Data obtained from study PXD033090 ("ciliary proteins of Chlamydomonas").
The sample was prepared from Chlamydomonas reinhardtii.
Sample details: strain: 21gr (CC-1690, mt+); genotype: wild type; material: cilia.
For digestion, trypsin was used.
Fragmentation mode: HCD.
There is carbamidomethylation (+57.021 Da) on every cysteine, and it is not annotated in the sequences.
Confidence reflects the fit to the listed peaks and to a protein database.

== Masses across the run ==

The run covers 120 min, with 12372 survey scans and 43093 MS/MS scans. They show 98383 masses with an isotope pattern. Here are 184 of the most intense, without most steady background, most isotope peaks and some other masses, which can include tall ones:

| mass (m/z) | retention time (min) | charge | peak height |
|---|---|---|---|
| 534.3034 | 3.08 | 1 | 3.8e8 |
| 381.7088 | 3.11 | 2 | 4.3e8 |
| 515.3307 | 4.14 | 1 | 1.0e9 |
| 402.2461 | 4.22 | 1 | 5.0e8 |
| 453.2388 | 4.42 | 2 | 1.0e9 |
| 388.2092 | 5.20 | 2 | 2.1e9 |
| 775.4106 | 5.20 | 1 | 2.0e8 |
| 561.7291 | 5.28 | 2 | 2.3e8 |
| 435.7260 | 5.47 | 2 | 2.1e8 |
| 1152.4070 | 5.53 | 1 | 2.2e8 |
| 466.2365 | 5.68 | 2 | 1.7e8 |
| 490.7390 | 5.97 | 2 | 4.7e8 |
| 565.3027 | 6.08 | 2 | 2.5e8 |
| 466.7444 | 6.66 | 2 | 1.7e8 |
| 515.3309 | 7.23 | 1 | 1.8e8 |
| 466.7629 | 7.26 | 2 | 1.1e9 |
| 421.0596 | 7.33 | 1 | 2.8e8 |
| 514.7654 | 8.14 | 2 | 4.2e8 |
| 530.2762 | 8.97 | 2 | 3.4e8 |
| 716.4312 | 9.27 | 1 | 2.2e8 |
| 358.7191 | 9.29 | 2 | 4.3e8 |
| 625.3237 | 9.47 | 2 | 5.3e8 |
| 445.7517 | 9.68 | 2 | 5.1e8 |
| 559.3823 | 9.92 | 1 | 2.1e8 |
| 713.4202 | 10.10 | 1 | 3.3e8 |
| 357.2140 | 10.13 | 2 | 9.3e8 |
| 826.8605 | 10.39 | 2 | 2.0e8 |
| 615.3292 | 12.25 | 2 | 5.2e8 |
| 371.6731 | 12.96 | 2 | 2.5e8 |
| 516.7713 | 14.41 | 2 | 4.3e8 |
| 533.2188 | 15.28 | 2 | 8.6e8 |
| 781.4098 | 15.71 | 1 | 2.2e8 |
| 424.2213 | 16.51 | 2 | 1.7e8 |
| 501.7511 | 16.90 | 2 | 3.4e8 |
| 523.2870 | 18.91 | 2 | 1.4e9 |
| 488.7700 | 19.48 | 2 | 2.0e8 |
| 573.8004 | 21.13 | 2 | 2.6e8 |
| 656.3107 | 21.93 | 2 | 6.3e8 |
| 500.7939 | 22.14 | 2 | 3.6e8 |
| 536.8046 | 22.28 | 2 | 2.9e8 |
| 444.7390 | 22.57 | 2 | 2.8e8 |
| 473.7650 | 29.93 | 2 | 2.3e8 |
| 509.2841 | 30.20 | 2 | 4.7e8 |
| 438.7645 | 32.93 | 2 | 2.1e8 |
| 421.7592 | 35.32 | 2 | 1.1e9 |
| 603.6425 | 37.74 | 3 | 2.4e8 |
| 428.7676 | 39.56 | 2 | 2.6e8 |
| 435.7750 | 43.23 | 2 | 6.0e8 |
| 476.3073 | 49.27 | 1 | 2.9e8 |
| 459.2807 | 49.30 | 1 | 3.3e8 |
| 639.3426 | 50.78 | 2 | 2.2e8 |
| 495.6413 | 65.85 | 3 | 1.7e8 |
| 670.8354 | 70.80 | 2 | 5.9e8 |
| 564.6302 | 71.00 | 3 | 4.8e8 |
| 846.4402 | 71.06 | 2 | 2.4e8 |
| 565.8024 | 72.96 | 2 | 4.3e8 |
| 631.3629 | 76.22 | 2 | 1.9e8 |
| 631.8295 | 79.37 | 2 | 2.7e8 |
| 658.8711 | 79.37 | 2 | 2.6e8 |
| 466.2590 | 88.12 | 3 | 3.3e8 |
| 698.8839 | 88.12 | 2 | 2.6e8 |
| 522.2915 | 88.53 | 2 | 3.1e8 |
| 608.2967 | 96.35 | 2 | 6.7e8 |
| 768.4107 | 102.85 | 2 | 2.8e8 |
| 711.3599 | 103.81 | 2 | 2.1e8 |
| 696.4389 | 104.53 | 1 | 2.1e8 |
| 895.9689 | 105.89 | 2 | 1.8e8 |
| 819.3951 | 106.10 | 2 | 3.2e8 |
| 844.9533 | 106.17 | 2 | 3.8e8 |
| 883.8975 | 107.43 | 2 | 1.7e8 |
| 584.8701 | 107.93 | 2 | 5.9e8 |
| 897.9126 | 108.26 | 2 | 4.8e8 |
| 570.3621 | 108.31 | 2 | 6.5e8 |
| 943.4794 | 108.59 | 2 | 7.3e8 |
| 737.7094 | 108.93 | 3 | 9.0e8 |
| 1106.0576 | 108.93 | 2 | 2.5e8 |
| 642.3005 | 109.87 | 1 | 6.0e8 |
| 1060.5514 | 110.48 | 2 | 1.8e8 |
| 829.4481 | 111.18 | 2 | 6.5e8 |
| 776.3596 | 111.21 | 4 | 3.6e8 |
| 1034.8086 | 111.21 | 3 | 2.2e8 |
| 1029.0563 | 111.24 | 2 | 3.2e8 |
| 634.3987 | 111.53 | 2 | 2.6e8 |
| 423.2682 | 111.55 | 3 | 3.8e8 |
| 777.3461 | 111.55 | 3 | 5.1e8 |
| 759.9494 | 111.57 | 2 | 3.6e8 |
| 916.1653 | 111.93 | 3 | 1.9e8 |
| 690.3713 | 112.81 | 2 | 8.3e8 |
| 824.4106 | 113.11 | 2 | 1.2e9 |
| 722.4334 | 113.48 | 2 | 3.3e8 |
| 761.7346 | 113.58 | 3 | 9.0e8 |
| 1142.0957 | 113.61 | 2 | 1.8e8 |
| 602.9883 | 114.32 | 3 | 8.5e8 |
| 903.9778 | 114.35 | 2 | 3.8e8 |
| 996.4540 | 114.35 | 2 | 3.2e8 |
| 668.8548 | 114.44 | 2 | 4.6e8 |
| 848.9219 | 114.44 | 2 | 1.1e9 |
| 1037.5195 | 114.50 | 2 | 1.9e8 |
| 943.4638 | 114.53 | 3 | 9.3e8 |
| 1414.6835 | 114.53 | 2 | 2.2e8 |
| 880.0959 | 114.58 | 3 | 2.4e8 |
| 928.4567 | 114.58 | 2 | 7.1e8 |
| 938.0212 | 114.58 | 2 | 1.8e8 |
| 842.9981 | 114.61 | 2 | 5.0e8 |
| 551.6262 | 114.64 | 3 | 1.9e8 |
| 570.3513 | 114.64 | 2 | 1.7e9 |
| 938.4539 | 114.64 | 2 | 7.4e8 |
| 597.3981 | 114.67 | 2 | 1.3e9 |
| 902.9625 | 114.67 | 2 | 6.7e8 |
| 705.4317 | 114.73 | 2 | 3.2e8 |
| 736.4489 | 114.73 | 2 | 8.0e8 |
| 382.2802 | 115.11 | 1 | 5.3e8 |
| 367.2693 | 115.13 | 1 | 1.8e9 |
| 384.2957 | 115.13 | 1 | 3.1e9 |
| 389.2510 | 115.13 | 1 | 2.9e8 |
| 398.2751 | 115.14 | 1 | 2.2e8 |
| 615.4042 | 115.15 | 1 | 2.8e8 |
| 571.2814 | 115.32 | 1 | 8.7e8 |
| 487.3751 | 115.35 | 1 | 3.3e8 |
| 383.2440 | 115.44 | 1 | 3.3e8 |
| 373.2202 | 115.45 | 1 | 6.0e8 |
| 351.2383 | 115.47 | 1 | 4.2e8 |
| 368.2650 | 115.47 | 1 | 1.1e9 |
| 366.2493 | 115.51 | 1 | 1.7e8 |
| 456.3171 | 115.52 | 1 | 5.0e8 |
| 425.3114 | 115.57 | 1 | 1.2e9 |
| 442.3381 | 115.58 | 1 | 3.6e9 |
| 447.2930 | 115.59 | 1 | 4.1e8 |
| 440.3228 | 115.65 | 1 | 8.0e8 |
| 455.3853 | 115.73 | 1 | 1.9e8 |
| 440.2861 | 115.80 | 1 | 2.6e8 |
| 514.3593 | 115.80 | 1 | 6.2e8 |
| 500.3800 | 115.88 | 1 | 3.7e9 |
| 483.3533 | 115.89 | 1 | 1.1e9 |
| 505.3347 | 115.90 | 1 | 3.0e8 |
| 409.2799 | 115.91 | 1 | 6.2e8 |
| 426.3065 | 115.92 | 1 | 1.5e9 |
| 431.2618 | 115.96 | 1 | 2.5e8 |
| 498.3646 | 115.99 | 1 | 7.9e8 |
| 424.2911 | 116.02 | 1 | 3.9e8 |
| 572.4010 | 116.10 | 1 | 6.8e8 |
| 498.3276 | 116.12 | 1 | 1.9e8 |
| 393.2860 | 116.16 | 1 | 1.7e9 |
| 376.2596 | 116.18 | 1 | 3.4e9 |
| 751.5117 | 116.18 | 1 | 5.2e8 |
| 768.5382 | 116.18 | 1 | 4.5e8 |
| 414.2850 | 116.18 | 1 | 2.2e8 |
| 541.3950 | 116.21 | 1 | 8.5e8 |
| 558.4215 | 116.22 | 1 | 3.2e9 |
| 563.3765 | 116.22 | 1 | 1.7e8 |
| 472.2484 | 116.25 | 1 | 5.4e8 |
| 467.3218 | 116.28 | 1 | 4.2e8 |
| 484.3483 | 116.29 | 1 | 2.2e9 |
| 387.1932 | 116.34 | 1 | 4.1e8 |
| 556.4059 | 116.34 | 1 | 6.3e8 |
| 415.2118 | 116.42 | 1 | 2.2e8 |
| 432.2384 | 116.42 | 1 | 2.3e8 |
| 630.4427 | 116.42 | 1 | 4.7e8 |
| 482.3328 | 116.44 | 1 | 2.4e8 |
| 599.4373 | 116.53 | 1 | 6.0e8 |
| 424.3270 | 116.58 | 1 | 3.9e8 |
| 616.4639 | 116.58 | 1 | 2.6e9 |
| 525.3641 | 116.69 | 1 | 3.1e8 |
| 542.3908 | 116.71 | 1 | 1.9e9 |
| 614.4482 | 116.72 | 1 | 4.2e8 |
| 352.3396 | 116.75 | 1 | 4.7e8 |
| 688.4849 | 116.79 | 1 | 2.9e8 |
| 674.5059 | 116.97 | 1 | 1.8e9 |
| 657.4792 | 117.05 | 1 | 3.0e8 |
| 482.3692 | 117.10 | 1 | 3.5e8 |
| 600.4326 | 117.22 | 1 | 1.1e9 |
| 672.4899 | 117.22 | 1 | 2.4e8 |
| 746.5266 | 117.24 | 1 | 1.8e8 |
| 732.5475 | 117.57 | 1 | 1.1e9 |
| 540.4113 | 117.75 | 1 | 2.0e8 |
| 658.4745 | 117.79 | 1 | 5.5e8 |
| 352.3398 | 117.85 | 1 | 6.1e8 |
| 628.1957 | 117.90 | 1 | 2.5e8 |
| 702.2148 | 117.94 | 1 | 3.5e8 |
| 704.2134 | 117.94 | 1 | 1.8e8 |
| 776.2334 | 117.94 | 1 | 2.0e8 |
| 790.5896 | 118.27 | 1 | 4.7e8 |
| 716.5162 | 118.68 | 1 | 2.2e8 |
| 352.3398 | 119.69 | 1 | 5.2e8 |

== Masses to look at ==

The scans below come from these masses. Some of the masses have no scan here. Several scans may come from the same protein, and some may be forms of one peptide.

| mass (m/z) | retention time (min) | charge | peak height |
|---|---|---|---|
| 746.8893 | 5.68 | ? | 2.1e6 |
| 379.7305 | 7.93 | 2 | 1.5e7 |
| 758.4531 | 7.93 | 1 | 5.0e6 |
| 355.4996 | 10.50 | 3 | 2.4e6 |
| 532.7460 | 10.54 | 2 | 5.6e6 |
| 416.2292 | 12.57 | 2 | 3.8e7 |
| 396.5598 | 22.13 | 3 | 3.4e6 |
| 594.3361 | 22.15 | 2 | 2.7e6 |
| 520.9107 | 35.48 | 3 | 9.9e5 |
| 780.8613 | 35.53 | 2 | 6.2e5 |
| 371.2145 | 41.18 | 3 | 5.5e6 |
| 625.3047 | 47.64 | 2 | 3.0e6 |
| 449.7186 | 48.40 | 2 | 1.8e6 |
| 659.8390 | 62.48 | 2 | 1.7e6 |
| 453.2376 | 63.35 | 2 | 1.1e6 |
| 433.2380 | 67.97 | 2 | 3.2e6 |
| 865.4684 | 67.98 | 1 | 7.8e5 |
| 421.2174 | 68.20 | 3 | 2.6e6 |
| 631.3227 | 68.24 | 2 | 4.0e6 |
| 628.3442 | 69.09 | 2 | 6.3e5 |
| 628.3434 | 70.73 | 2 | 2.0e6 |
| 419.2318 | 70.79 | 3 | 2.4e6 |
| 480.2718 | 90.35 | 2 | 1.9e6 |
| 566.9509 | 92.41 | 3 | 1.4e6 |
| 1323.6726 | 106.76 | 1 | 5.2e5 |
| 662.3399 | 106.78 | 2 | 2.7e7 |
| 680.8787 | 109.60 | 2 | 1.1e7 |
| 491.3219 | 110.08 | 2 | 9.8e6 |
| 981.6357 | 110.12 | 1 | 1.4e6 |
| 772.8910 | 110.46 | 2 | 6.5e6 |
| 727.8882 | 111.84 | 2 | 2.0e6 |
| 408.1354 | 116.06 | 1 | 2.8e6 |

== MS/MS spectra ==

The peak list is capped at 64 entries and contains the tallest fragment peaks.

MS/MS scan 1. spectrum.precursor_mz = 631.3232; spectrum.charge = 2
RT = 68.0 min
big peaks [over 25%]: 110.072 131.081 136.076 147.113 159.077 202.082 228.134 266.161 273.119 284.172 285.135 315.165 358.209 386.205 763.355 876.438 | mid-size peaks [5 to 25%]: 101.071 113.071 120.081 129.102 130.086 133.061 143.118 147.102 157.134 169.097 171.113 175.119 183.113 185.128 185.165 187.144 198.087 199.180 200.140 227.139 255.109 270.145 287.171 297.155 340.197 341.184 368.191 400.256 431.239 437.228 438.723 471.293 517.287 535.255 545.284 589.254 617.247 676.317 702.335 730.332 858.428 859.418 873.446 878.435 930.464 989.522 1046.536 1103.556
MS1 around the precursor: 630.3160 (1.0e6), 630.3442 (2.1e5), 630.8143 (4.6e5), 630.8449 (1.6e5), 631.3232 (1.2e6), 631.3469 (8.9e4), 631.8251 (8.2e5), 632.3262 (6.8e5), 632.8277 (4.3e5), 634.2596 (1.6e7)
Best match: ASGGLLSMNFHK
Chance of being right: 99%
Source protein: Dynein-1-beta heavy chain, flagellar inner arm I1 complex (DHC10, Q9MBF8)
Marked peaks:
| m/z | ion |
|---|---|
| 147.113 | y1 |
| 284.172 | y2 |
| 431.239 | y3 |
| 545.284 | y4 |
| 676.317 | y5 |
| 763.355 | y6 |
| 876.438 | y7 |
| 438.723 | y7 2+ |
| 989.522 | y8 |
| 1046.536 | y9 |
| 1103.556 | y10 |
| 159.077 | b2 |
| 273.119 | b4 |
| 386.205 | b5 |
| 129.102 | y1-H2O |
| 130.086 | y1-NH3 |
| 266.161 | y2-H2O |
| 858.428 | y7-H2O |
| 859.418 | y7-NH3 |
| 198.087 | b3-H2O |
| 255.109 | b4-H2O |
| 368.191 | b5-H2O |
| 131.081 | a2 |
| 358.209 | a5 |
| 143.118 | internal GL-CO |
| 171.113 | internal GL |
| 202.082 | internal SGG |
| 228.134 | internal GGL |
| 285.135 | internal FH |
| 315.165 | internal SGGL |
| 110.072 | immonium H |
| 120.081 | immonium F |

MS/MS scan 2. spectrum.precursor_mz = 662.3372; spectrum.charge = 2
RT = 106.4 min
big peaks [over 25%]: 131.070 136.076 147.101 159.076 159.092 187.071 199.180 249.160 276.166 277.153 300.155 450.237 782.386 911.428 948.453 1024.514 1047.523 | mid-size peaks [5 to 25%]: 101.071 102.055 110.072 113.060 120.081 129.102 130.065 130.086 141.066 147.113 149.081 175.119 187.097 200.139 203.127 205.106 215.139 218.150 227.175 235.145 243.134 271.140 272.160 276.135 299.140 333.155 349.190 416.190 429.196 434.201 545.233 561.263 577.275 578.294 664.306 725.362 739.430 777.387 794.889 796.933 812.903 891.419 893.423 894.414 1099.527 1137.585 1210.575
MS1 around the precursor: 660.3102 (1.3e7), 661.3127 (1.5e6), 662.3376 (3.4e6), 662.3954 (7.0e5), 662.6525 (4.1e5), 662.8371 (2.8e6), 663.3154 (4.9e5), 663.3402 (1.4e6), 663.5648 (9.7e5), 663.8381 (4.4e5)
Best match: GELLEGFQTMAK
Chance of being right: 99%
Source protein: Dynein-1-beta heavy chain, flagellar inner arm I1 complex (DHC10, Q9MBF8)
Marked peaks:
| m/z | ion |
|---|---|
| 147.113 | y1 |
| 218.150 | y2 |
| 349.190 | y3 |
| 450.237 | y4 |
| 578.294 | y5 |
| 725.362 | y6 |
| 782.386 | y7 |
| 911.428 | y8 |
| 1024.514 | y9 |
| 187.071 | b2 |
| 300.155 | b3 |
| 129.102 | y1-H2O |
| 130.086 | y1-NH3 |
| 200.139 | y2-H2O |
| 893.423 | y8-H2O |
| 159.076 | a2 |
| 272.160 | a3 |
| 333.155 | internal GFQ |
| 434.201 | internal GFQT |
| 101.071 | immonium Q |
| 102.055 | immonium E |
| 120.081 | immonium F |
Likely co-fragmented peptide: LYVGNLSWDTR (2+, m/z 662.34): y1 175.119, y2 276.166, b2 277.153, y4 577.275, y5 664.306, y6 777.387, y8 948.453, y9 1047.523

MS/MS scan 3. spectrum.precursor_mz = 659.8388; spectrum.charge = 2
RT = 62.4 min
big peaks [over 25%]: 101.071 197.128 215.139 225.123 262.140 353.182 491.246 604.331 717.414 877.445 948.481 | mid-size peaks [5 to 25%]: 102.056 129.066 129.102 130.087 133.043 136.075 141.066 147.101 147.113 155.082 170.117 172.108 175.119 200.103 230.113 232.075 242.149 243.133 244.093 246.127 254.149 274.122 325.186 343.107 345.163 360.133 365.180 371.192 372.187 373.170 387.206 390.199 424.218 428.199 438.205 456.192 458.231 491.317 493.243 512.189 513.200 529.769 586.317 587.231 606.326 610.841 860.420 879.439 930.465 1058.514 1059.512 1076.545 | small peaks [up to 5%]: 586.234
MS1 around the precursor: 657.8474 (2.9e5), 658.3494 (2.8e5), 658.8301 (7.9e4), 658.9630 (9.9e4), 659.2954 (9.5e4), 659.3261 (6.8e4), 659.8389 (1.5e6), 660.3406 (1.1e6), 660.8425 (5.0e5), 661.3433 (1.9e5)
Best match: ELQACLLTQDK
Chance of being right: 99%
Source protein: Dynein-1-beta heavy chain, flagellar inner arm I1 complex (DHC10, Q9MBF8)
Marked peaks:
| m/z | ion |
|---|---|
| 147.113 | y1 |
| 262.140 | y2 |
| 390.199 | y3 |
| 491.246 | y4 |
| 604.331 | y5 |
| 717.414 | y6 |
| 877.445 | y7 |
| 948.481 | y8 |
| 1076.545 | y9 |
| 243.133 | b2 |
| 371.192 | b3 |
| 129.102 | y1-H2O |
| 130.087 | y1-NH3 |
| 372.187 | y3-H2O |
| 373.170 | y3-NH3 |
| 586.317 | y5-H2O |
| 860.420 | y7-NH3 |
| 930.465 | y8-H2O |
| 1059.512 | y9-NH3 |
| 529.769 | y9-H2O 2+ |
| 225.123 | b2-H2O |
| 353.182 | b3-H2O |
| 424.218 | b4-H2O |
| 102.056 | a1 |
| 215.139 | a2 |
| 172.108 | internal QA-CO |
| 200.103 | internal QA |
| 230.113 | internal TQ |
| 232.075 | internal AC |
| 242.149 | internal LQ |
| 244.093 | internal QD |
| 246.127 | internal CL-CO |
| 274.122 | internal CL |
| 360.133 | internal QAC |
| 387.206 | internal CLL |
| 101.071 | immonium Q |
| 133.043 | immonium C(cam) |

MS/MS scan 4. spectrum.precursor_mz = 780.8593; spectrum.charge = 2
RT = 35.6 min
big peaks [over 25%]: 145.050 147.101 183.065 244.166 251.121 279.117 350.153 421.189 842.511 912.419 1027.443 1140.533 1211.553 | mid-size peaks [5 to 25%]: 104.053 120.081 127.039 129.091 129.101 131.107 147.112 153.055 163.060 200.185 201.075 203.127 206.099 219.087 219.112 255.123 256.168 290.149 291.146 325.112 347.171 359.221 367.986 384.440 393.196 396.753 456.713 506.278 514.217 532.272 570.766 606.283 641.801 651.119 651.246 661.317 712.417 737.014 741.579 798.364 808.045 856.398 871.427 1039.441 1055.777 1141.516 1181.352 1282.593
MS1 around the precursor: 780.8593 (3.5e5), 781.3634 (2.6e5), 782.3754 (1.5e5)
Best match: MFAALDGGHEGGSSPK
Chance of being right: 99%
Source protein: Dynein-1-beta heavy chain, flagellar inner arm I1 complex (DHC10, Q9MBF8)
Marked peaks:
| m/z | ion |
|---|---|
| 147.112 | y1 |
| 244.166 | y2 |
| 532.272 | y6 |
| 661.317 | y7 |
| 798.364 | y8 |
| 912.419 | y10 |
| 456.713 | y10 2+ |
| 1027.443 | y11 |
| 514.217 | y11 2+ |
| 1140.533 | y12 |
| 570.766 | y12 2+ |
| 1211.553 | y13 |
| 606.283 | y13 2+ |
| 1282.593 | y14 |
| 641.801 | y14 2+ |
| 279.117 | b2 |
| 350.153 | b3 |
| 421.189 | b4 |
| 129.101 | y1-H2O |
| 251.121 | a2 |
| 393.196 | a4 |
| 219.112 | internal FA |
| 290.149 | internal FAA |
| 104.053 | immonium M |
| 120.081 | immonium F |

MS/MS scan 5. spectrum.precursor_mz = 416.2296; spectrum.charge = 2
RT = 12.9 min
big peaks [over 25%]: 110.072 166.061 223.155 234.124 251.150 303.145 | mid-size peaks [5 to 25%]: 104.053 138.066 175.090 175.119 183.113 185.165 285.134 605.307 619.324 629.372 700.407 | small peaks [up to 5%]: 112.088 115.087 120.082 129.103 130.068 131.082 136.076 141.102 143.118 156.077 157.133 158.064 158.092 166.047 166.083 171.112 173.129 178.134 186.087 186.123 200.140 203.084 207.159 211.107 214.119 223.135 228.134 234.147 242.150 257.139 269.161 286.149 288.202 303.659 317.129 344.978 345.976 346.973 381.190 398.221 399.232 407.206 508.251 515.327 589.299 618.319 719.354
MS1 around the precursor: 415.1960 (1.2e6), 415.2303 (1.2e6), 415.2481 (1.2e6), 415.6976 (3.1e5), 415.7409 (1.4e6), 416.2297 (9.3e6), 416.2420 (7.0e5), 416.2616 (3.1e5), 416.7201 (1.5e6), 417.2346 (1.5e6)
Best match: MANVIQR
Chance of being right: 40%
Source protein: Dynein-1-beta heavy chain, flagellar inner arm I1 complex (DHC10, Q9MBF8), if the peptide is right
Marked peaks:
| m/z | ion |
|---|---|
| 175.119 | y1 |
| 515.327 | y4 |
| 629.372 | y5 |
| 700.407 | y6 |
| 203.084 | b2 |
| 317.129 | b3 |
| 158.092 | y1-NH3 |
| 286.149 | y2-NH3 |
| 399.232 | y3-NH3 |
| 175.090 | a2 |
| 104.053 | immonium M |
| 112.088 | immonium R-NH3 |

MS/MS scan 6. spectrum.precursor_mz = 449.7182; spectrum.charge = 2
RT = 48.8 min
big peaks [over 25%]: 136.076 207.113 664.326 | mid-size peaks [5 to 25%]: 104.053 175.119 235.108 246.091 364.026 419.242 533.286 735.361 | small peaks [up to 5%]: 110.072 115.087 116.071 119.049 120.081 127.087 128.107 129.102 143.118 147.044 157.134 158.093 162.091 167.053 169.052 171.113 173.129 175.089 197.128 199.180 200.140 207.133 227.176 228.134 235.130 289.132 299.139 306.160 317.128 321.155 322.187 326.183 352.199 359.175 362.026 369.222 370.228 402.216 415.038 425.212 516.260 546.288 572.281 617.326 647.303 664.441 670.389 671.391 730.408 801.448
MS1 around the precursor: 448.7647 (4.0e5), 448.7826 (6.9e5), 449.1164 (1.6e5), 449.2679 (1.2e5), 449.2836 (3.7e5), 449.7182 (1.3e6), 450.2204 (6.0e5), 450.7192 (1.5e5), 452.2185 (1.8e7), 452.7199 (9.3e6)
Best match: YAMNLMR
Chance of being right: 99%
Source protein: Dynein-1-beta heavy chain, flagellar inner arm I1 complex (DHC10, Q9MBF8)
Marked peaks:
| m/z | ion |
|---|---|
| 175.119 | y1 |
| 306.160 | y2 |
| 419.242 | y3 |
| 533.286 | y4 |
| 664.326 | y5 |
| 735.361 | y6 |
| 235.108 | b2 |
| 158.093 | y1-NH3 |
| 289.132 | y2-NH3 |
| 402.216 | y3-NH3 |
| 516.260 | y4-NH3 |
| 647.303 | y5-NH3 |
| 207.113 | a2 |
| 200.140 | internal NL-CO |
| 228.134 | internal NL |
| 246.091 | internal MN |
| 317.128 | internal AMN |
| 359.175 | internal MNL |
| 104.053 | immonium M |
| 136.076 | immonium Y |

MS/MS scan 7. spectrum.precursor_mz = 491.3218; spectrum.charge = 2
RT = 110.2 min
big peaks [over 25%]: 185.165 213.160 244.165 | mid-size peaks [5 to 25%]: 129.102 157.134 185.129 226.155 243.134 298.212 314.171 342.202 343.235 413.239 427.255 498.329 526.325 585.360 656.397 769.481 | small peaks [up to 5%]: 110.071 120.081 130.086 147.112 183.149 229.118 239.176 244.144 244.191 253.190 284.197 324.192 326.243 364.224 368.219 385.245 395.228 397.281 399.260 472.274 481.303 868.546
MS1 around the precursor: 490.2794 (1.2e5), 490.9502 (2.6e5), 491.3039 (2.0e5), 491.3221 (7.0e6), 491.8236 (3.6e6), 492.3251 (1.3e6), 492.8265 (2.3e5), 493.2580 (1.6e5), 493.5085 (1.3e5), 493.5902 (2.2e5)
Best match: LVLALEVPK
Chance of being right: 99%
Source protein: Dynein-1-beta heavy chain, flagellar inner arm I1 complex (DHC10, Q9MBF8)
Marked peaks:
| m/z | ion |
|---|---|
| 147.112 | y1 |
| 244.165 | y2 |
| 343.235 | y3 |
| 472.274 | y4 |
| 585.360 | y5 |
| 656.397 | y6 |
| 769.481 | y7 |
| 385.245 | y7 2+ |
| 868.546 | y8 |
| 213.160 | b2 |
| 326.243 | b3 |
| 397.281 | b4 |
| 129.102 | y1-H2O |
| 130.086 | y1-NH3 |
| 226.155 | y2-H2O |
| 185.165 | a2 |
| 157.134 | internal LA-CO |
| 185.129 | internal LA |
| 229.118 | internal EV |
| 243.134 | internal LE |
| 284.197 | internal VLA |
| 298.212 | internal LAL |
| 314.171 | internal ALE |
| 324.192 | internal LEV-H2O |
| 342.202 | internal LEV |
| 413.239 | internal ALEV |
| 427.255 | internal LALE |

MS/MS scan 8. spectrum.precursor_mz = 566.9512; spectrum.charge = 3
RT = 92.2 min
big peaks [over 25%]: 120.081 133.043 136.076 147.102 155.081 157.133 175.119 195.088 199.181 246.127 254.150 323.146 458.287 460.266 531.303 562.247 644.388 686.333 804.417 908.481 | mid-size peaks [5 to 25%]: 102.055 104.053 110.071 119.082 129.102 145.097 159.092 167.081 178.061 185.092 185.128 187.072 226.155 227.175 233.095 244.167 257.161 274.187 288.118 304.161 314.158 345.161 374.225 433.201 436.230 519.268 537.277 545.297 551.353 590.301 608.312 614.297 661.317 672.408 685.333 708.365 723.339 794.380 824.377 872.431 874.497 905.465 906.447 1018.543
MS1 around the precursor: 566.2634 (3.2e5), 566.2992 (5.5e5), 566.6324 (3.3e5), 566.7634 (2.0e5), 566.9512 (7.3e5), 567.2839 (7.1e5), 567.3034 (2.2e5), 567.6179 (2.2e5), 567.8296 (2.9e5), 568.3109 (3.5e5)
Best match: GHQLTADATCIAWVR
Chance of being right: 99%
Source protein: Dynein-1-beta heavy chain, flagellar inner arm I1 complex (DHC10, Q9MBF8)
Marked peaks:
| m/z | ion |
|---|---|
| 175.119 | y1 |
| 274.187 | y2 |
| 460.266 | y3 |
| 531.303 | y4 |
| 644.388 | y5 |
| 804.417 | y6 |
| 905.465 | y7 |
| 195.088 | b2 |
| 323.146 | b3 |
| 436.230 | b4 |
| 537.277 | b5 |
| 608.312 | b6 |
| 723.339 | b7 |
| 794.380 | b8 |
| 257.161 | y2-NH3 |
| 519.268 | b5-H2O |
| 590.301 | b6-H2O |
| 288.118 | internal TAD |
| 345.161 | internal CIA |
| 110.071 | immonium H |
| 133.043 | immonium C(cam) |
| 159.092 | immonium W |

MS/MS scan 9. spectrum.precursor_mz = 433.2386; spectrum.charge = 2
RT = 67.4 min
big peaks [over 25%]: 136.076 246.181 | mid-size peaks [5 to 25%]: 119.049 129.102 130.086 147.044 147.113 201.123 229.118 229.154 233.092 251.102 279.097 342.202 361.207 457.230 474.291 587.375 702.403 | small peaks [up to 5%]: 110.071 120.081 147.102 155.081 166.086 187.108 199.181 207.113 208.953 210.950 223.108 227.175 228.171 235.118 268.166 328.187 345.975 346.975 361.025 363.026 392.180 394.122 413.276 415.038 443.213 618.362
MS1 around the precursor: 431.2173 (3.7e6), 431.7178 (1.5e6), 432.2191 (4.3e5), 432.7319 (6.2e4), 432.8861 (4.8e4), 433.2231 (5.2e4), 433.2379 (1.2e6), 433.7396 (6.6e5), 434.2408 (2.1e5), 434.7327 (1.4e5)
Best match: YDILDVK
Chance of being right: 99%
Source protein: Dynein-1-beta heavy chain, flagellar inner arm I1 complex (DHC10, Q9MBF8)
Marked peaks:
| m/z | ion |
|---|---|
| 147.113 | y1 |
| 246.181 | y2 |
| 361.207 | y3 |
| 474.291 | y4 |
| 587.375 | y5 |
| 702.403 | y6 |
| 279.097 | b2 |
| 392.180 | b3 |
| 129.102 | y1-H2O |
| 130.086 | y1-NH3 |
| 228.171 | y2-H2O |
| 229.154 | y2-NH3 |
| 251.102 | a2 |
| 199.181 | internal IL-CO |
| 201.123 | internal DI-CO |
| 227.175 | internal IL |
| 229.118 | internal DI |
| 328.187 | internal LDV |
| 342.202 | internal DIL |
| 457.230 | internal DILD |
| 136.076 | immonium Y |

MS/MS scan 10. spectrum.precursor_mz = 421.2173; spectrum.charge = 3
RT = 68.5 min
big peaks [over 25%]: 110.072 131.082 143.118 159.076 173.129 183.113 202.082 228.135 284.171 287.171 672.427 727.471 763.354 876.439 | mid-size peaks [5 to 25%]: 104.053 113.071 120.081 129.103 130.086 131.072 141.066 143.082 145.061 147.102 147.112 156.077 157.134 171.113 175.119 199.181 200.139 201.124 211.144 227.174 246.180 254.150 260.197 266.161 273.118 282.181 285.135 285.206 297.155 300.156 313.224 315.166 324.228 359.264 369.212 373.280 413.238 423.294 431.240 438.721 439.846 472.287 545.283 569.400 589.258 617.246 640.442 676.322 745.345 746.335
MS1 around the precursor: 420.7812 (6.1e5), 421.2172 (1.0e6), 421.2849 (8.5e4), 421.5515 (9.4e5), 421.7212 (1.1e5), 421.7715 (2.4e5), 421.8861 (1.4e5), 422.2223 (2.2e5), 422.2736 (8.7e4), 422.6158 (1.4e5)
Same neutral mass as scan 1, at another charge. Shared peaks include scan 1's y1, y2, y3, y4, y5, y6, y7 and y7 2+.
Best match: ASGGLLSMNFHK
Chance of being right: 99%
Source protein: Dynein-1-beta heavy chain, flagellar inner arm I1 complex (DHC10, Q9MBF8)
Marked peaks:
| m/z | ion |
|---|---|
| 147.112 | y1 |
| 284.171 | y2 |
| 431.240 | y3 |
| 545.283 | y4 |
| 676.322 | y5 |
| 763.354 | y6 |
| 876.439 | y7 |
| 438.721 | y7 2+ |
| 159.076 | b2 |
| 273.118 | b4 |
| 129.103 | y1-H2O |
| 130.086 | y1-NH3 |
| 266.161 | y2-H2O |
| 745.345 | y6-H2O |
| 746.335 | y6-NH3 |
| 141.066 | b2-H2O |
| 131.082 | a2 |
| 202.082 | internal SGG |
| 228.135 | internal GGL |
| 315.166 | internal SGGL |
| 104.053 | immonium M |
| 110.072 | immonium H |
| 120.081 | immonium F |

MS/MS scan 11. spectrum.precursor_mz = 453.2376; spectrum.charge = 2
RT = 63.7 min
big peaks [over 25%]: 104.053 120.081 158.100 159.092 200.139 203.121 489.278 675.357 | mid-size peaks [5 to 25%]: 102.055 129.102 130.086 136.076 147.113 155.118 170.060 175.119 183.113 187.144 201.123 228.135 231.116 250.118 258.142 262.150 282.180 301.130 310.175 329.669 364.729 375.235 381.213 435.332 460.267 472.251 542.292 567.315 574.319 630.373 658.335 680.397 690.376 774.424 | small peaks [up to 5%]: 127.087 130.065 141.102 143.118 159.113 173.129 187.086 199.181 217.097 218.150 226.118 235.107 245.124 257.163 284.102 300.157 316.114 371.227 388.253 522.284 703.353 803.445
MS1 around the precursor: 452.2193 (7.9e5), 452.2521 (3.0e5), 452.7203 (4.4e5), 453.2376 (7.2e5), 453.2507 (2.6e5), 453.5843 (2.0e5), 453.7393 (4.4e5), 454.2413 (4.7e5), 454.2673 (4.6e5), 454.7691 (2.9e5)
Best match: MVWNLSR
Chance of being right: 99%
Source protein: Dynein-1-beta heavy chain, flagellar inner arm I1 complex (DHC10, Q9MBF8)
Marked peaks:
| m/z | ion |
|---|---|
| 175.119 | y1 |
| 262.150 | y2 |
| 375.235 | y3 |
| 489.278 | y4 |
| 675.357 | y5 |
| 774.424 | y6 |
| 231.116 | b2 |
| 245.124 | y2-NH3 |
| 472.251 | y4-NH3 |
| 658.335 | y5-NH3 |
| 329.669 | y5-NH3 2+ |
| 203.121 | a2 |
| 173.129 | internal LS-CO |
| 183.113 | internal LS-H2O |
| 200.139 | internal NL-CO |
| 201.123 | internal LS |
| 228.135 | internal NL |
| 301.130 | internal WN |
| 104.053 | immonium M |
| 159.092 | immonium W |

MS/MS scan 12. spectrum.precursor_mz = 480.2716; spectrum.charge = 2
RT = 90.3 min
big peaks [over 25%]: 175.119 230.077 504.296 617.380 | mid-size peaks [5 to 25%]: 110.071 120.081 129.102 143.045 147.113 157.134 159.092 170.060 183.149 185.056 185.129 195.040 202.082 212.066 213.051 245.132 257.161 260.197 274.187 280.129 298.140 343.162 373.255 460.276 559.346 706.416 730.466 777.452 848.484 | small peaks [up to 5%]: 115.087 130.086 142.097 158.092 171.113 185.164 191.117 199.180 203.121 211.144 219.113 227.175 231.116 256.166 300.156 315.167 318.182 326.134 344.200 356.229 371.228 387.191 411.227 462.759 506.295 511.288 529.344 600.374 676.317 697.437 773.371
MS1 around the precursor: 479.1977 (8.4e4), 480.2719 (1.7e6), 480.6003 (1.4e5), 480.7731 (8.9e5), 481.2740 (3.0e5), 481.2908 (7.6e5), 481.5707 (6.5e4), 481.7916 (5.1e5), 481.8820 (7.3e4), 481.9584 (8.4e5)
Best match: DNILMVVR
Chance of being right: 99%
Source protein: Dynein-1-beta heavy chain, flagellar inner arm I1 complex (DHC10, Q9MBF8)
Marked peaks:
| m/z | ion |
|---|---|
| 175.119 | y1 |
| 274.187 | y2 |
| 373.255 | y3 |
| 504.296 | y4 |
| 617.380 | y5 |
| 730.466 | y6 |
| 230.077 | b2 |
| 343.162 | b3 |
| 158.092 | y1-NH3 |
| 257.161 | y2-NH3 |
| 356.229 | y3-NH3 |
| 212.066 | b2-H2O |
| 213.051 | b2-NH3 |
| 326.134 | b3-NH3 |
| 202.082 | a2 |
| 315.167 | a3 |
| 199.180 | internal IL-CO |
| 203.121 | internal MV-CO |
| 227.175 | internal IL |
| 231.116 | internal MV |
| 245.132 | internal LM |
| 344.200 | internal LMV |

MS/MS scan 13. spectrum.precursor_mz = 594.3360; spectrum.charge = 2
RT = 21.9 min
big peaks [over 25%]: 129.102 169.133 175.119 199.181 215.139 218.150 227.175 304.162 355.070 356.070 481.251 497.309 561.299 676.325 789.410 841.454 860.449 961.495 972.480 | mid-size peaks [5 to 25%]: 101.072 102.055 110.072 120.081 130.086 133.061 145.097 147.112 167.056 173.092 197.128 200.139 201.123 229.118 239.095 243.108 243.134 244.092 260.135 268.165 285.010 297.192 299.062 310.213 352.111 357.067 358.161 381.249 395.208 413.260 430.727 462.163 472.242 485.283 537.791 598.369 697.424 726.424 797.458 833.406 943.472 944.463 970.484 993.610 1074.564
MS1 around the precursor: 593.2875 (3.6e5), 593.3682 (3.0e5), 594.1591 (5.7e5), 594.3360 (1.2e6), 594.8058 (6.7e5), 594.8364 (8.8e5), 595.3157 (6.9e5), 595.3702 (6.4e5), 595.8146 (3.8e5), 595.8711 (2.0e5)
Best match: ILTALDKEER
Chance of being right: 99%
Source protein: Dynein-1-beta heavy chain, flagellar inner arm I1 complex (DHC10, Q9MBF8)
Marked peaks:
| m/z | ion |
|---|---|
| 175.119 | y1 |
| 304.162 | y2 |
| 561.299 | y4 |
| 676.325 | y5 |
| 789.410 | y6 |
| 395.208 | y6 2+ |
| 860.449 | y7 |
| 430.727 | y7 2+ |
| 961.495 | y8 |
| 481.251 | y8 2+ |
| 537.791 | y9 2+ |
| 227.175 | b2 |
| 944.463 | y8-NH3 |
| 472.242 | y8-H2O 2+ |
| 310.213 | b3-H2O |
| 381.249 | b4-H2O |
| 199.181 | a2 |
| 145.097 | internal TA-CO |
| 173.092 | internal TA |
| 197.128 | internal LT-H2O |
| 201.123 | internal LD-CO |
| 215.139 | internal LT |
| 229.118 | internal LD |
| 102.055 | immonium E |

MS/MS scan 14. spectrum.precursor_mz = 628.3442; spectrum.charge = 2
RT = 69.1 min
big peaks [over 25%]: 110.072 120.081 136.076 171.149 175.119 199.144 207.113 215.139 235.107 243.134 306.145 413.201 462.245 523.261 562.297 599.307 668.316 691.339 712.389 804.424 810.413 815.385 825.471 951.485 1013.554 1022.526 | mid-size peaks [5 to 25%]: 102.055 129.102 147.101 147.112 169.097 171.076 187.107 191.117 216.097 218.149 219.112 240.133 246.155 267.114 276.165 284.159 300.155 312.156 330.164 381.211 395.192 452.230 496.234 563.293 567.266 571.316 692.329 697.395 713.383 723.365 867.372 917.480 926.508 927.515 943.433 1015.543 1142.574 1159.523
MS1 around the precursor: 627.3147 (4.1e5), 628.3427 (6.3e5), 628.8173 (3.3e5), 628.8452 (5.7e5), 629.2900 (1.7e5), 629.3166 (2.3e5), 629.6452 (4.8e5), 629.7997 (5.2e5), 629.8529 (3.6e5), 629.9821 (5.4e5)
Best match: LESTIIHWTR
Chance of being right: 99%
Source protein: Dynein-1-beta heavy chain, flagellar inner arm I1 complex (DHC10, Q9MBF8)
Marked peaks:
| m/z | ion |
|---|---|
| 175.119 | y1 |
| 276.165 | y2 |
| 462.245 | y3 |
| 599.307 | y4 |
| 712.389 | y5 |
| 825.471 | y6 |
| 926.508 | y7 |
| 1013.554 | y8 |
| 243.134 | b2 |
| 330.164 | b3 |
| 563.293 | y9-NH3 2+ |
| 312.156 | b3-H2O |
| 413.201 | b4-H2O |
| 215.139 | a2 |
| 102.055 | immonium E |
| 110.072 | immonium H |
| 927.515 | y7 isotope |
Likely co-fragmented peptide: AYAFLESAGTAR (2+, m/z 628.82): b2 235.107, y2 246.155, b3 306.145, y6 562.297, y7 691.339, y8 804.424, y9 951.485, y10 1022.526

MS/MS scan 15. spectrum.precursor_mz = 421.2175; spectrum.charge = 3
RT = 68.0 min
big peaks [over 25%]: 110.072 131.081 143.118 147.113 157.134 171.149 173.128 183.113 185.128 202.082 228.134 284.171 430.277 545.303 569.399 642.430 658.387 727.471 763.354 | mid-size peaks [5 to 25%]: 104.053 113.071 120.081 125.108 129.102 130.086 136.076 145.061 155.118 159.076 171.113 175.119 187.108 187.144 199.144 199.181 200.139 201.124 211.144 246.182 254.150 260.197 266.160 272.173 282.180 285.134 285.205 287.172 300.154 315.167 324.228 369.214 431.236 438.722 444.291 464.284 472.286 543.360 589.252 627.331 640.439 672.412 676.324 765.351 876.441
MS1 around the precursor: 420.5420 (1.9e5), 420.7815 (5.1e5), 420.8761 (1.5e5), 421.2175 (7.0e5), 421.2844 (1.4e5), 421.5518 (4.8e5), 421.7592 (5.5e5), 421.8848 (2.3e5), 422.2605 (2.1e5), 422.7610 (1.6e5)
The same precursor as scan 10. The peaks in common include scan 10's b2, y1, y2, y3, y5, y6, y7 and y7 2+.
Best match: ASGGLLSMNFHK
Chance of being right: 99%
Source protein: Dynein-1-beta heavy chain, flagellar inner arm I1 complex (DHC10, Q9MBF8)
Marked peaks:
| m/z | ion |
|---|---|
| 147.113 | y1 |
| 284.171 | y2 |
| 431.236 | y3 |
| 676.324 | y5 |
| 763.354 | y6 |
| 876.441 | y7 |
| 438.722 | y7 2+ |
| 159.076 | b2 |
| 129.102 | y1-H2O |
| 130.086 | y1-NH3 |
| 266.160 | y2-H2O |
| 131.081 | a2 |
| 202.082 | internal SGG |
| 228.134 | internal GGL |
| 315.167 | internal SGGL |
| 104.053 | immonium M |
| 110.072 | immonium H |
| 120.081 | immonium F |

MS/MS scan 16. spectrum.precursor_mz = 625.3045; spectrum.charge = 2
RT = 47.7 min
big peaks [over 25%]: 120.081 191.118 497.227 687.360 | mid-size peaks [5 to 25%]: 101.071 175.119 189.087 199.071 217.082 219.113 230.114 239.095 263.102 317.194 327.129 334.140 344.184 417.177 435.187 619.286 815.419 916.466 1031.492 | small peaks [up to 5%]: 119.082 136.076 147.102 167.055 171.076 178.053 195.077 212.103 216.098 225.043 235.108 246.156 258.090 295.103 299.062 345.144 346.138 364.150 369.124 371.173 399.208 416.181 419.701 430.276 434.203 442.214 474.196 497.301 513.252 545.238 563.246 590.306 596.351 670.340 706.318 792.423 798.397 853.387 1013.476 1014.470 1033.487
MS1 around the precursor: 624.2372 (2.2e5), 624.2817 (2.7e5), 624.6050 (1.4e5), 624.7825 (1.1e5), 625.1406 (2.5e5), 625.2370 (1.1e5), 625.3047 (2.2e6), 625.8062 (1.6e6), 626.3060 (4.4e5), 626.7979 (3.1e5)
Best match: AFDTQPCLAAR
Chance of being right: 99%
Source protein: Dynein-1-beta heavy chain, flagellar inner arm I1 complex (DHC10, Q9MBF8)
Marked peaks:
| m/z | ion |
|---|---|
| 175.119 | y1 |
| 246.156 | y2 |
| 317.194 | y3 |
| 430.276 | y4 |
| 590.306 | y5 |
| 687.360 | y6 |
| 344.184 | y6 2+ |
| 815.419 | y7 |
| 916.466 | y8 |
| 1031.492 | y9 |
| 219.113 | b2 |
| 334.140 | b3 |
| 435.187 | b4 |
| 563.246 | b5 |
| 670.340 | y6-NH3 |
| 798.397 | y7-NH3 |
| 1013.476 | y9-H2O |
| 1014.470 | y9-NH3 |
| 417.177 | b4-H2O |
| 545.238 | b5-H2O |
| 191.118 | a2 |
| 189.087 | internal DT-CO |
| 199.071 | internal DT-H2O |
| 212.103 | internal TQ-H2O |
| 217.082 | internal DT |
| 230.114 | internal TQ |
| 235.108 | internal FD-CO |
| 258.090 | internal PC |
| 263.102 | internal FD |
| 346.138 | internal FDT-H2O |
| 364.150 | internal FDT |
| 371.173 | internal PCL |
| 442.214 | internal PCLA |
| 513.252 | internal PCLAA |
| 101.071 | immonium Q |
| 120.081 | immonium F |

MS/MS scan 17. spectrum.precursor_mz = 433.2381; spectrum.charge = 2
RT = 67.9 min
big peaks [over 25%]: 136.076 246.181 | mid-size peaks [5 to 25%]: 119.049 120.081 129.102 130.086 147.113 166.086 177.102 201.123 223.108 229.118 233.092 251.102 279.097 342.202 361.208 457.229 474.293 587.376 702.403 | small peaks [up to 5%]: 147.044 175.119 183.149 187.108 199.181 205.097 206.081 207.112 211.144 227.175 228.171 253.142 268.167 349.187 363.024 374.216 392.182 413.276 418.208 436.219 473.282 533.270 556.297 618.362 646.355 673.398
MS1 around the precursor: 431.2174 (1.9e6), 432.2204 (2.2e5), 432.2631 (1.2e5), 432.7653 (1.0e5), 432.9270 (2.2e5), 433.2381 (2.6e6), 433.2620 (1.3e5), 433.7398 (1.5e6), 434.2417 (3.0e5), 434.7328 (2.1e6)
Same precursor as scan 9. Shared peaks include that scan's b2, b3, y1, y2, y3, y4, y5 and y6.
Best match: YDILDVK
Chance of being right: 99%
Source protein: Dynein-1-beta heavy chain, flagellar inner arm I1 complex (DHC10, Q9MBF8)
Marked peaks:
| m/z | ion |
|---|---|
| 147.113 | y1 |
| 246.181 | y2 |
| 361.208 | y3 |
| 474.293 | y4 |
| 587.376 | y5 |
| 702.403 | y6 |
| 279.097 | b2 |
| 392.182 | b3 |
| 129.102 | y1-H2O |
| 130.086 | y1-NH3 |
| 228.171 | y2-H2O |
| 251.102 | a2 |
| 199.181 | internal IL-CO |
| 201.123 | internal DI-CO |
| 227.175 | internal IL |
| 229.118 | internal DI |
| 342.202 | internal DIL |
| 457.229 | internal DILD |
| 136.076 | immonium Y |

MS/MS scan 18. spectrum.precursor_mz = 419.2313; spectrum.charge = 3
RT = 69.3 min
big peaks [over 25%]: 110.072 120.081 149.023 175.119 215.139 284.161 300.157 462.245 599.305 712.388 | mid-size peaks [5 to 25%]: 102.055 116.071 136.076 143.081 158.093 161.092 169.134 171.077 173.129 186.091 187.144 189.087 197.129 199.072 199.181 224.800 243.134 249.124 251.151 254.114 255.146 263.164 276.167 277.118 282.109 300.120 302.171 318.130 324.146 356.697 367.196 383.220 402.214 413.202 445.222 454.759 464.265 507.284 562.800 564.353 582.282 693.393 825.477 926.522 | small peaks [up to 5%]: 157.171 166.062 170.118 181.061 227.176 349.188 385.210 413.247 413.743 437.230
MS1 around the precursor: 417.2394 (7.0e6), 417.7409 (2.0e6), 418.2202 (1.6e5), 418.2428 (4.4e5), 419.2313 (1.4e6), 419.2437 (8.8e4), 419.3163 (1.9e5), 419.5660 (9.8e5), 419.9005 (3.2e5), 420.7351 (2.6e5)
Same neutral mass as scan 14, at another charge and at about the same time. The peaks in common include that scan's b2, y1, y2, y3, y4, y5, y6 and y7.
Best match: LESTIIHWTR
Chance of being right: 99%
Source protein: Dynein-1-beta heavy chain, flagellar inner arm I1 complex (DHC10, Q9MBF8)
Marked peaks:
| m/z | ion |
|---|---|
| 175.119 | y1 |
| 276.167 | y2 |
| 462.245 | y3 |
| 599.305 | y4 |
| 300.157 | y4 2+ |
| 712.388 | y5 |
| 356.697 | y5 2+ |
| 825.477 | y6 |
| 413.247 | y6 2+ |
| 926.522 | y7 |
| 507.284 | y8 2+ |
| 243.134 | b2 |
| 158.093 | y1-NH3 |
| 445.222 | y3-NH3 |
| 582.282 | y4-NH3 |
| 454.759 | y7-H2O 2+ |
| 562.800 | y9-H2O 2+ |
| 413.202 | b4-H2O |
| 215.139 | a2 |
| 302.171 | a3 |
| 161.092 | internal ST-CO |
| 171.077 | internal ST-H2O |
| 189.087 | internal ST |
| 199.181 | internal II-CO |
| 227.176 | internal II |
| 251.151 | internal IH |
| 300.120 | internal EST-H2O |
| 318.130 | internal EST |
| 324.146 | internal HW |
| 437.230 | internal IHW |
| 102.055 | immonium E |
| 110.072 | immonium H |

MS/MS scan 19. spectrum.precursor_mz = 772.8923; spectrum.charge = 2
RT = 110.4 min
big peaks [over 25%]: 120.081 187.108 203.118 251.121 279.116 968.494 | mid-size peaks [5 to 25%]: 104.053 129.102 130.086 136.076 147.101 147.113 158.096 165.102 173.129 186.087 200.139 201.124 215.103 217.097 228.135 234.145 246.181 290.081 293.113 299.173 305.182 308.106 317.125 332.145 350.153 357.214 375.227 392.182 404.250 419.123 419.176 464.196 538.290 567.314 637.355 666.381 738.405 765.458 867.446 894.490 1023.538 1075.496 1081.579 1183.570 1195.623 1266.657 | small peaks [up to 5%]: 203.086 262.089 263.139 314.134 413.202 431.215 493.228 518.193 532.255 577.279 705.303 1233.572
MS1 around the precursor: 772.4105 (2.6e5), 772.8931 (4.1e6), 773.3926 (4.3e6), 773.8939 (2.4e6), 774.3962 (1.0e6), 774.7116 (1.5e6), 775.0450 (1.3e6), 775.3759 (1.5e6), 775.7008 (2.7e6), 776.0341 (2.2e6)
Best match: FMANLTETVYEVK
Chance of being right: 99%
Source protein: Dynein-1-beta heavy chain, flagellar inner arm I1 complex (DHC10, Q9MBF8)
Marked peaks:
| m/z | ion |
|---|---|
| 147.113 | y1 |
| 246.181 | y2 |
| 375.227 | y3 |
| 538.290 | y4 |
| 637.355 | y5 |
| 738.405 | y6 |
| 867.446 | y7 |
| 968.494 | y8 |
| 1081.579 | y9 |
| 1195.623 | y10 |
| 1266.657 | y11 |
| 279.116 | b2 |
| 350.153 | b3 |
| 464.196 | b4 |
| 577.279 | b5 |
| 129.102 | y1-H2O |
| 130.086 | y1-NH3 |
| 357.214 | y3-H2O |
| 332.145 | b3-H2O |
| 251.121 | a2 |
| 173.129 | internal TV-CO |
| 186.087 | internal AN |
| 200.139 | internal NL-CO |
| 201.124 | internal TV |
| 203.086 | internal MA |
| 228.135 | internal NL |
| 263.139 | internal VY |
| 293.113 | internal YE |
| 299.173 | internal ANL |
| 317.125 | internal MAN |
| 392.182 | internal VYE |
| 431.215 | internal TETV |
| 493.228 | internal ETVY |
| 104.053 | immonium M |
| 120.081 | immonium F |
| 136.076 | immonium Y |
Likely co-fragmented peptide: DVFCEEVVYVASK (2+, m/z 772.87): b2 215.103, y2 234.145, y3 305.182, y4 404.250, y5 567.314, y6 666.381, y8 894.490, y9 1023.538, y10 1183.570

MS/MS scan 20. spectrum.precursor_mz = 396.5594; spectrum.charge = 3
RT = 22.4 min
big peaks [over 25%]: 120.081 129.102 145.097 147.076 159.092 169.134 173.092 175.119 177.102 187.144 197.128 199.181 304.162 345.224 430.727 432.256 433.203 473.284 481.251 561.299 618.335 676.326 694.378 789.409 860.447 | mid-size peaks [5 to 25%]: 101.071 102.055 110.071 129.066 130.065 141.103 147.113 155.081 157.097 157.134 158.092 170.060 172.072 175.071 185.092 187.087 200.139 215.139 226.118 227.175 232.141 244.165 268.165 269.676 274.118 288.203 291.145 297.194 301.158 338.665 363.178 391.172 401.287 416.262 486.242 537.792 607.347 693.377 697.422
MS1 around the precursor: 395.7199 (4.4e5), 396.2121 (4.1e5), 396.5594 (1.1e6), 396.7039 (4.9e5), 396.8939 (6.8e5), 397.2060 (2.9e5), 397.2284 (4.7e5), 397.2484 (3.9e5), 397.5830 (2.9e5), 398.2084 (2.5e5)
Same neutral mass as scan 13, at another charge and at about the same time. The peaks in common include that scan's y2, y4, y5, y6, y7, y7 2+, y8 2+ and y9 2+.
Best match: ILTALDKEER
Chance of being right: 99%
Source protein: Dynein-1-beta heavy chain, flagellar inner arm I1 complex (DHC10, Q9MBF8)
Marked peaks:
| m/z | ion |
|---|---|
| 175.119 | y1 |
| 304.162 | y2 |
| 433.203 | y3 |
| 561.299 | y4 |
| 676.326 | y5 |
| 338.665 | y5 2+ |
| 789.409 | y6 |
| 860.447 | y7 |
| 430.727 | y7 2+ |
| 481.251 | y8 2+ |
| 537.792 | y9 2+ |
| 227.175 | b2 |
| 158.092 | y1-NH3 |
| 199.181 | a2 |
| 102.055 | immonium E |

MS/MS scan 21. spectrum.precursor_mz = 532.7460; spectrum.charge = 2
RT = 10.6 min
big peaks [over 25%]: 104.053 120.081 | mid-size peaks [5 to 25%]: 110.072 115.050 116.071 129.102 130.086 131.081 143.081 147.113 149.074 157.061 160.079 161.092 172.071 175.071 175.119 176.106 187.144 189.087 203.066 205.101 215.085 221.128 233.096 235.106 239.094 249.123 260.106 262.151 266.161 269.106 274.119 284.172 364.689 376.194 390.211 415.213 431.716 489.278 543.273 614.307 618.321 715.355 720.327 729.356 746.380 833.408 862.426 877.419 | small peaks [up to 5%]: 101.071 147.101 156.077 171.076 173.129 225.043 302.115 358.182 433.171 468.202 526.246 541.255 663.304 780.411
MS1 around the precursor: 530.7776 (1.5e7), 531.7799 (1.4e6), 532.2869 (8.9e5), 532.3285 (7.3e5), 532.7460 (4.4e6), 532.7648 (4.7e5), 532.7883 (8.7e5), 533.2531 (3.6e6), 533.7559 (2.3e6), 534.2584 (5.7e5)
Best match: SDFTAQMHK
Chance of being right: 99%
Source protein: Dynein-1-beta heavy chain, flagellar inner arm I1 complex (DHC10, Q9MBF8)
Marked peaks:
| m/z | ion |
|---|---|
| 147.113 | y1 |
| 284.172 | y2 |
| 415.213 | y3 |
| 543.273 | y4 |
| 614.307 | y5 |
| 715.355 | y6 |
| 358.182 | y6 2+ |
| 862.426 | y7 |
| 431.716 | y7 2+ |
| 203.066 | b2 |
| 129.102 | y1-H2O |
| 130.086 | y1-NH3 |
| 266.161 | y2-H2O |
| 526.246 | y4-NH3 |
| 433.171 | b4-H2O |
| 175.071 | a2 |
| 221.128 | internal FT-CO |
| 249.123 | internal FT |
| 260.106 | internal QM |
| 269.106 | internal MH |
| 468.202 | internal AQMH |
| 101.071 | immonium Q |
| 104.053 | immonium M |
| 110.072 | immonium H |
| 120.081 | immonium F |
Likely co-fragmented peptide: STMQELNSR (2+, m/z 533.25): y1 175.119, b2 189.087, y2 262.151, y3 376.194, y4 489.278, y5 618.321, y6 746.380, y7 877.419

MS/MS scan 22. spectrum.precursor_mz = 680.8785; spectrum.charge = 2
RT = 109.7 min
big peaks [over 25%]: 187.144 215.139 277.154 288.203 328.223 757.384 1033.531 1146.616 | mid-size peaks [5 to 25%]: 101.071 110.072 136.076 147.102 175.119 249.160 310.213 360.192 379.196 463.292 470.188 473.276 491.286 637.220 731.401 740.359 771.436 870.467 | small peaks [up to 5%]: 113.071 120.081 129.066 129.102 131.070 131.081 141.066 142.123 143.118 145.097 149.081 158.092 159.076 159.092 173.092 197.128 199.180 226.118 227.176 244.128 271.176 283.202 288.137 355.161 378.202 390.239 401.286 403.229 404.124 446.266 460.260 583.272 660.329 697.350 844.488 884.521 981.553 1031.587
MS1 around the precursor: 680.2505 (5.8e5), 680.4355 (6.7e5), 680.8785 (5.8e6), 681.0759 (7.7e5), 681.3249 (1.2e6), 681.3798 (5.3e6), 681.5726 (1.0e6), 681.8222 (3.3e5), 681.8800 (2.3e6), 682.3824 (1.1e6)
Best match: TILYIPQEDLR
Chance of being right: 99%
Source protein: Dynein-1-beta heavy chain, flagellar inner arm I1 complex (DHC10, Q9MBF8)
Marked peaks:
| m/z | ion |
|---|---|
| 175.119 | y1 |
| 288.203 | y2 |
| 403.229 | y3 |
| 660.329 | y5 |
| 757.384 | y6 |
| 379.196 | y6 2+ |
| 870.467 | y7 |
| 1033.531 | y8 |
| 1146.616 | y9 |
| 215.139 | b2 |
| 328.223 | b3 |
| 491.286 | b4 |
| 158.092 | y1-NH3 |
| 271.176 | y2-NH3 |
| 740.359 | y6-NH3 |
| 197.128 | b2-H2O |
| 310.213 | b3-H2O |
| 473.276 | b4-H2O |
| 187.144 | a2 |
| 463.292 | a4 |
| 199.180 | internal IL-CO |
| 226.118 | internal PQ |
| 227.176 | internal IL |
| 249.160 | internal LY-CO |
| 277.154 | internal LY |
| 355.161 | internal PQE |
| 390.239 | internal ILY |
| 470.188 | internal PQED |
| 583.272 | internal PQEDL |
| 101.071 | immonium Q |
| 136.076 | immonium Y |
Likely co-fragmented peptide: GTQCDQIKEEYECVHLSAGDLLR (4+, m/z 681.07): b2 159.076, y3 401.286, y7 731.401, y8 844.488, y9 981.553

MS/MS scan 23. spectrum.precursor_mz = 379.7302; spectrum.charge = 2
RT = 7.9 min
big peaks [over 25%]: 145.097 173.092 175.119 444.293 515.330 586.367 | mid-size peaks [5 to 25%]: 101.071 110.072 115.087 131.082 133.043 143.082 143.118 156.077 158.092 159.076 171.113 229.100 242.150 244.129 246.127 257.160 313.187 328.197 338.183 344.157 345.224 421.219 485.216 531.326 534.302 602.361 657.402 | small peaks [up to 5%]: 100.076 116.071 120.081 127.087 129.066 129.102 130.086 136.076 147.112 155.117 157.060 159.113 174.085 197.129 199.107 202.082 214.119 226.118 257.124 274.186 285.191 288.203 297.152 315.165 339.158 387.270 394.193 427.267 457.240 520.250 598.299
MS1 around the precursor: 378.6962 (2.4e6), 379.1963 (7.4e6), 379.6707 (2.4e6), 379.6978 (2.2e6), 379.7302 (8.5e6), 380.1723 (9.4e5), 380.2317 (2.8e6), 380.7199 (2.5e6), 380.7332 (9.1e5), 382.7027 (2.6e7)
Best match: TAAAVAVR
Chance of being right: 99%
Source protein: Dynein-1-beta heavy chain, flagellar inner arm I1 complex (DHC10, Q9MBF8)
Marked peaks:
| m/z | ion |
|---|---|
| 175.119 | y1 |
| 274.186 | y2 |
| 345.224 | y3 |
| 444.293 | y4 |
| 515.330 | y5 |
| 586.367 | y6 |
| 657.402 | y7 |
| 173.092 | b2 |
| 244.129 | b3 |
| 315.165 | b4 |
| 158.092 | y1-NH3 |
| 257.160 | y2-NH3 |
| 328.197 | y3-NH3 |
| 427.267 | y4-NH3 |
| 226.118 | b3-H2O |
| 297.152 | b4-H2O |
| 145.097 | a2 |
| 115.087 | internal AA-CO |
| 143.082 | internal AA |
| 143.118 | internal AV-CO |
| 171.113 | internal AV |
| 214.119 | internal AAA |
| 242.150 | internal AAV |
| 313.187 | internal AAAV |

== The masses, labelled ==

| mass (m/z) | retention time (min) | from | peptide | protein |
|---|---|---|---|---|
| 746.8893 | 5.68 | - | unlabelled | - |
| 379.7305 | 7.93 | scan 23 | TAAAVAVR | DHC10 |
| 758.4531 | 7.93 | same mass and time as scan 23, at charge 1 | TAAAVAVR | DHC10 |
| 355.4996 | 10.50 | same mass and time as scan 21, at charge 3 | SDFTAQMHK | DHC10 |
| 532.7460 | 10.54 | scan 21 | SDFTAQMHK | DHC10 |
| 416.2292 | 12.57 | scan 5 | MANVIQR (only a guess) | DHC10, if the peptide is right |
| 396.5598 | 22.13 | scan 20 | ILTALDKEER | DHC10 |
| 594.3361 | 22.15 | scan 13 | ILTALDKEER | DHC10 |
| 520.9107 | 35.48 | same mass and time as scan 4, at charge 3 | MFAALDGGHEGGSSPK | DHC10 |
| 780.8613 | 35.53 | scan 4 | MFAALDGGHEGGSSPK | DHC10 |
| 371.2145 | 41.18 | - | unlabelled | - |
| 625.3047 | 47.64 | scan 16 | AFDTQPCLAAR | DHC10 |
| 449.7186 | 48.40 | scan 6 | YAMNLMR | DHC10 |
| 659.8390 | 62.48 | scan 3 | ELQACLLTQDK | DHC10 |
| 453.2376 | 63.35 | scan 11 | MVWNLSR | DHC10 |
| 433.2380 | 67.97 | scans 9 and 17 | YDILDVK | DHC10 |
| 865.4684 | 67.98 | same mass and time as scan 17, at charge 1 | YDILDVK | DHC10 |
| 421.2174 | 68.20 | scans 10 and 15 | ASGGLLSMNFHK | DHC10 |
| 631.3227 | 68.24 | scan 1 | ASGGLLSMNFHK | DHC10 |
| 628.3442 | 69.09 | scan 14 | LESTIIHWTR | DHC10 |
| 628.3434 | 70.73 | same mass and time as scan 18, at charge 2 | LESTIIHWTR | DHC10 |
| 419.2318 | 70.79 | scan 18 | LESTIIHWTR | DHC10 |
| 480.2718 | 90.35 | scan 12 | DNILMVVR | DHC10 |
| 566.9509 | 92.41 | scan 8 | GHQLTADATCIAWVR | DHC10 |
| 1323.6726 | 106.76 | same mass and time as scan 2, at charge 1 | GELLEGFQTMAK | DHC10 |
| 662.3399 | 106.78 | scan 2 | GELLEGFQTMAK | DHC10 |
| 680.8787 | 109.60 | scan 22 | TILYIPQEDLR | DHC10 |
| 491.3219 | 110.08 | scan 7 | LVLALEVPK | DHC10 |
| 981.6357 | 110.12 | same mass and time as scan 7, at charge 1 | LVLALEVPK | DHC10 |
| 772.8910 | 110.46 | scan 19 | FMANLTETVYEVK | DHC10 |
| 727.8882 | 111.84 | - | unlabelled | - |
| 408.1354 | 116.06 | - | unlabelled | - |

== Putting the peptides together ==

- Scans 1, 2, 3, 4, 6, 7, 8, 9, 10, 11, 12, 13, 14, 15, 16, 17, 18, 19, 20, 21, 22 and 23: 17 peptides of Dynein-1-beta heavy chain, flagellar inner arm I1 complex (DHC10, Q9MBF8). These scans cover residues 9-23, 68-92, 155-176, 179-189, 204-213, 329-335, 396-403, 479-485, 514-536, 588-594, 652-674, 712-719 and 724-733 of its 4513 residues. Scan 5 may belong here too.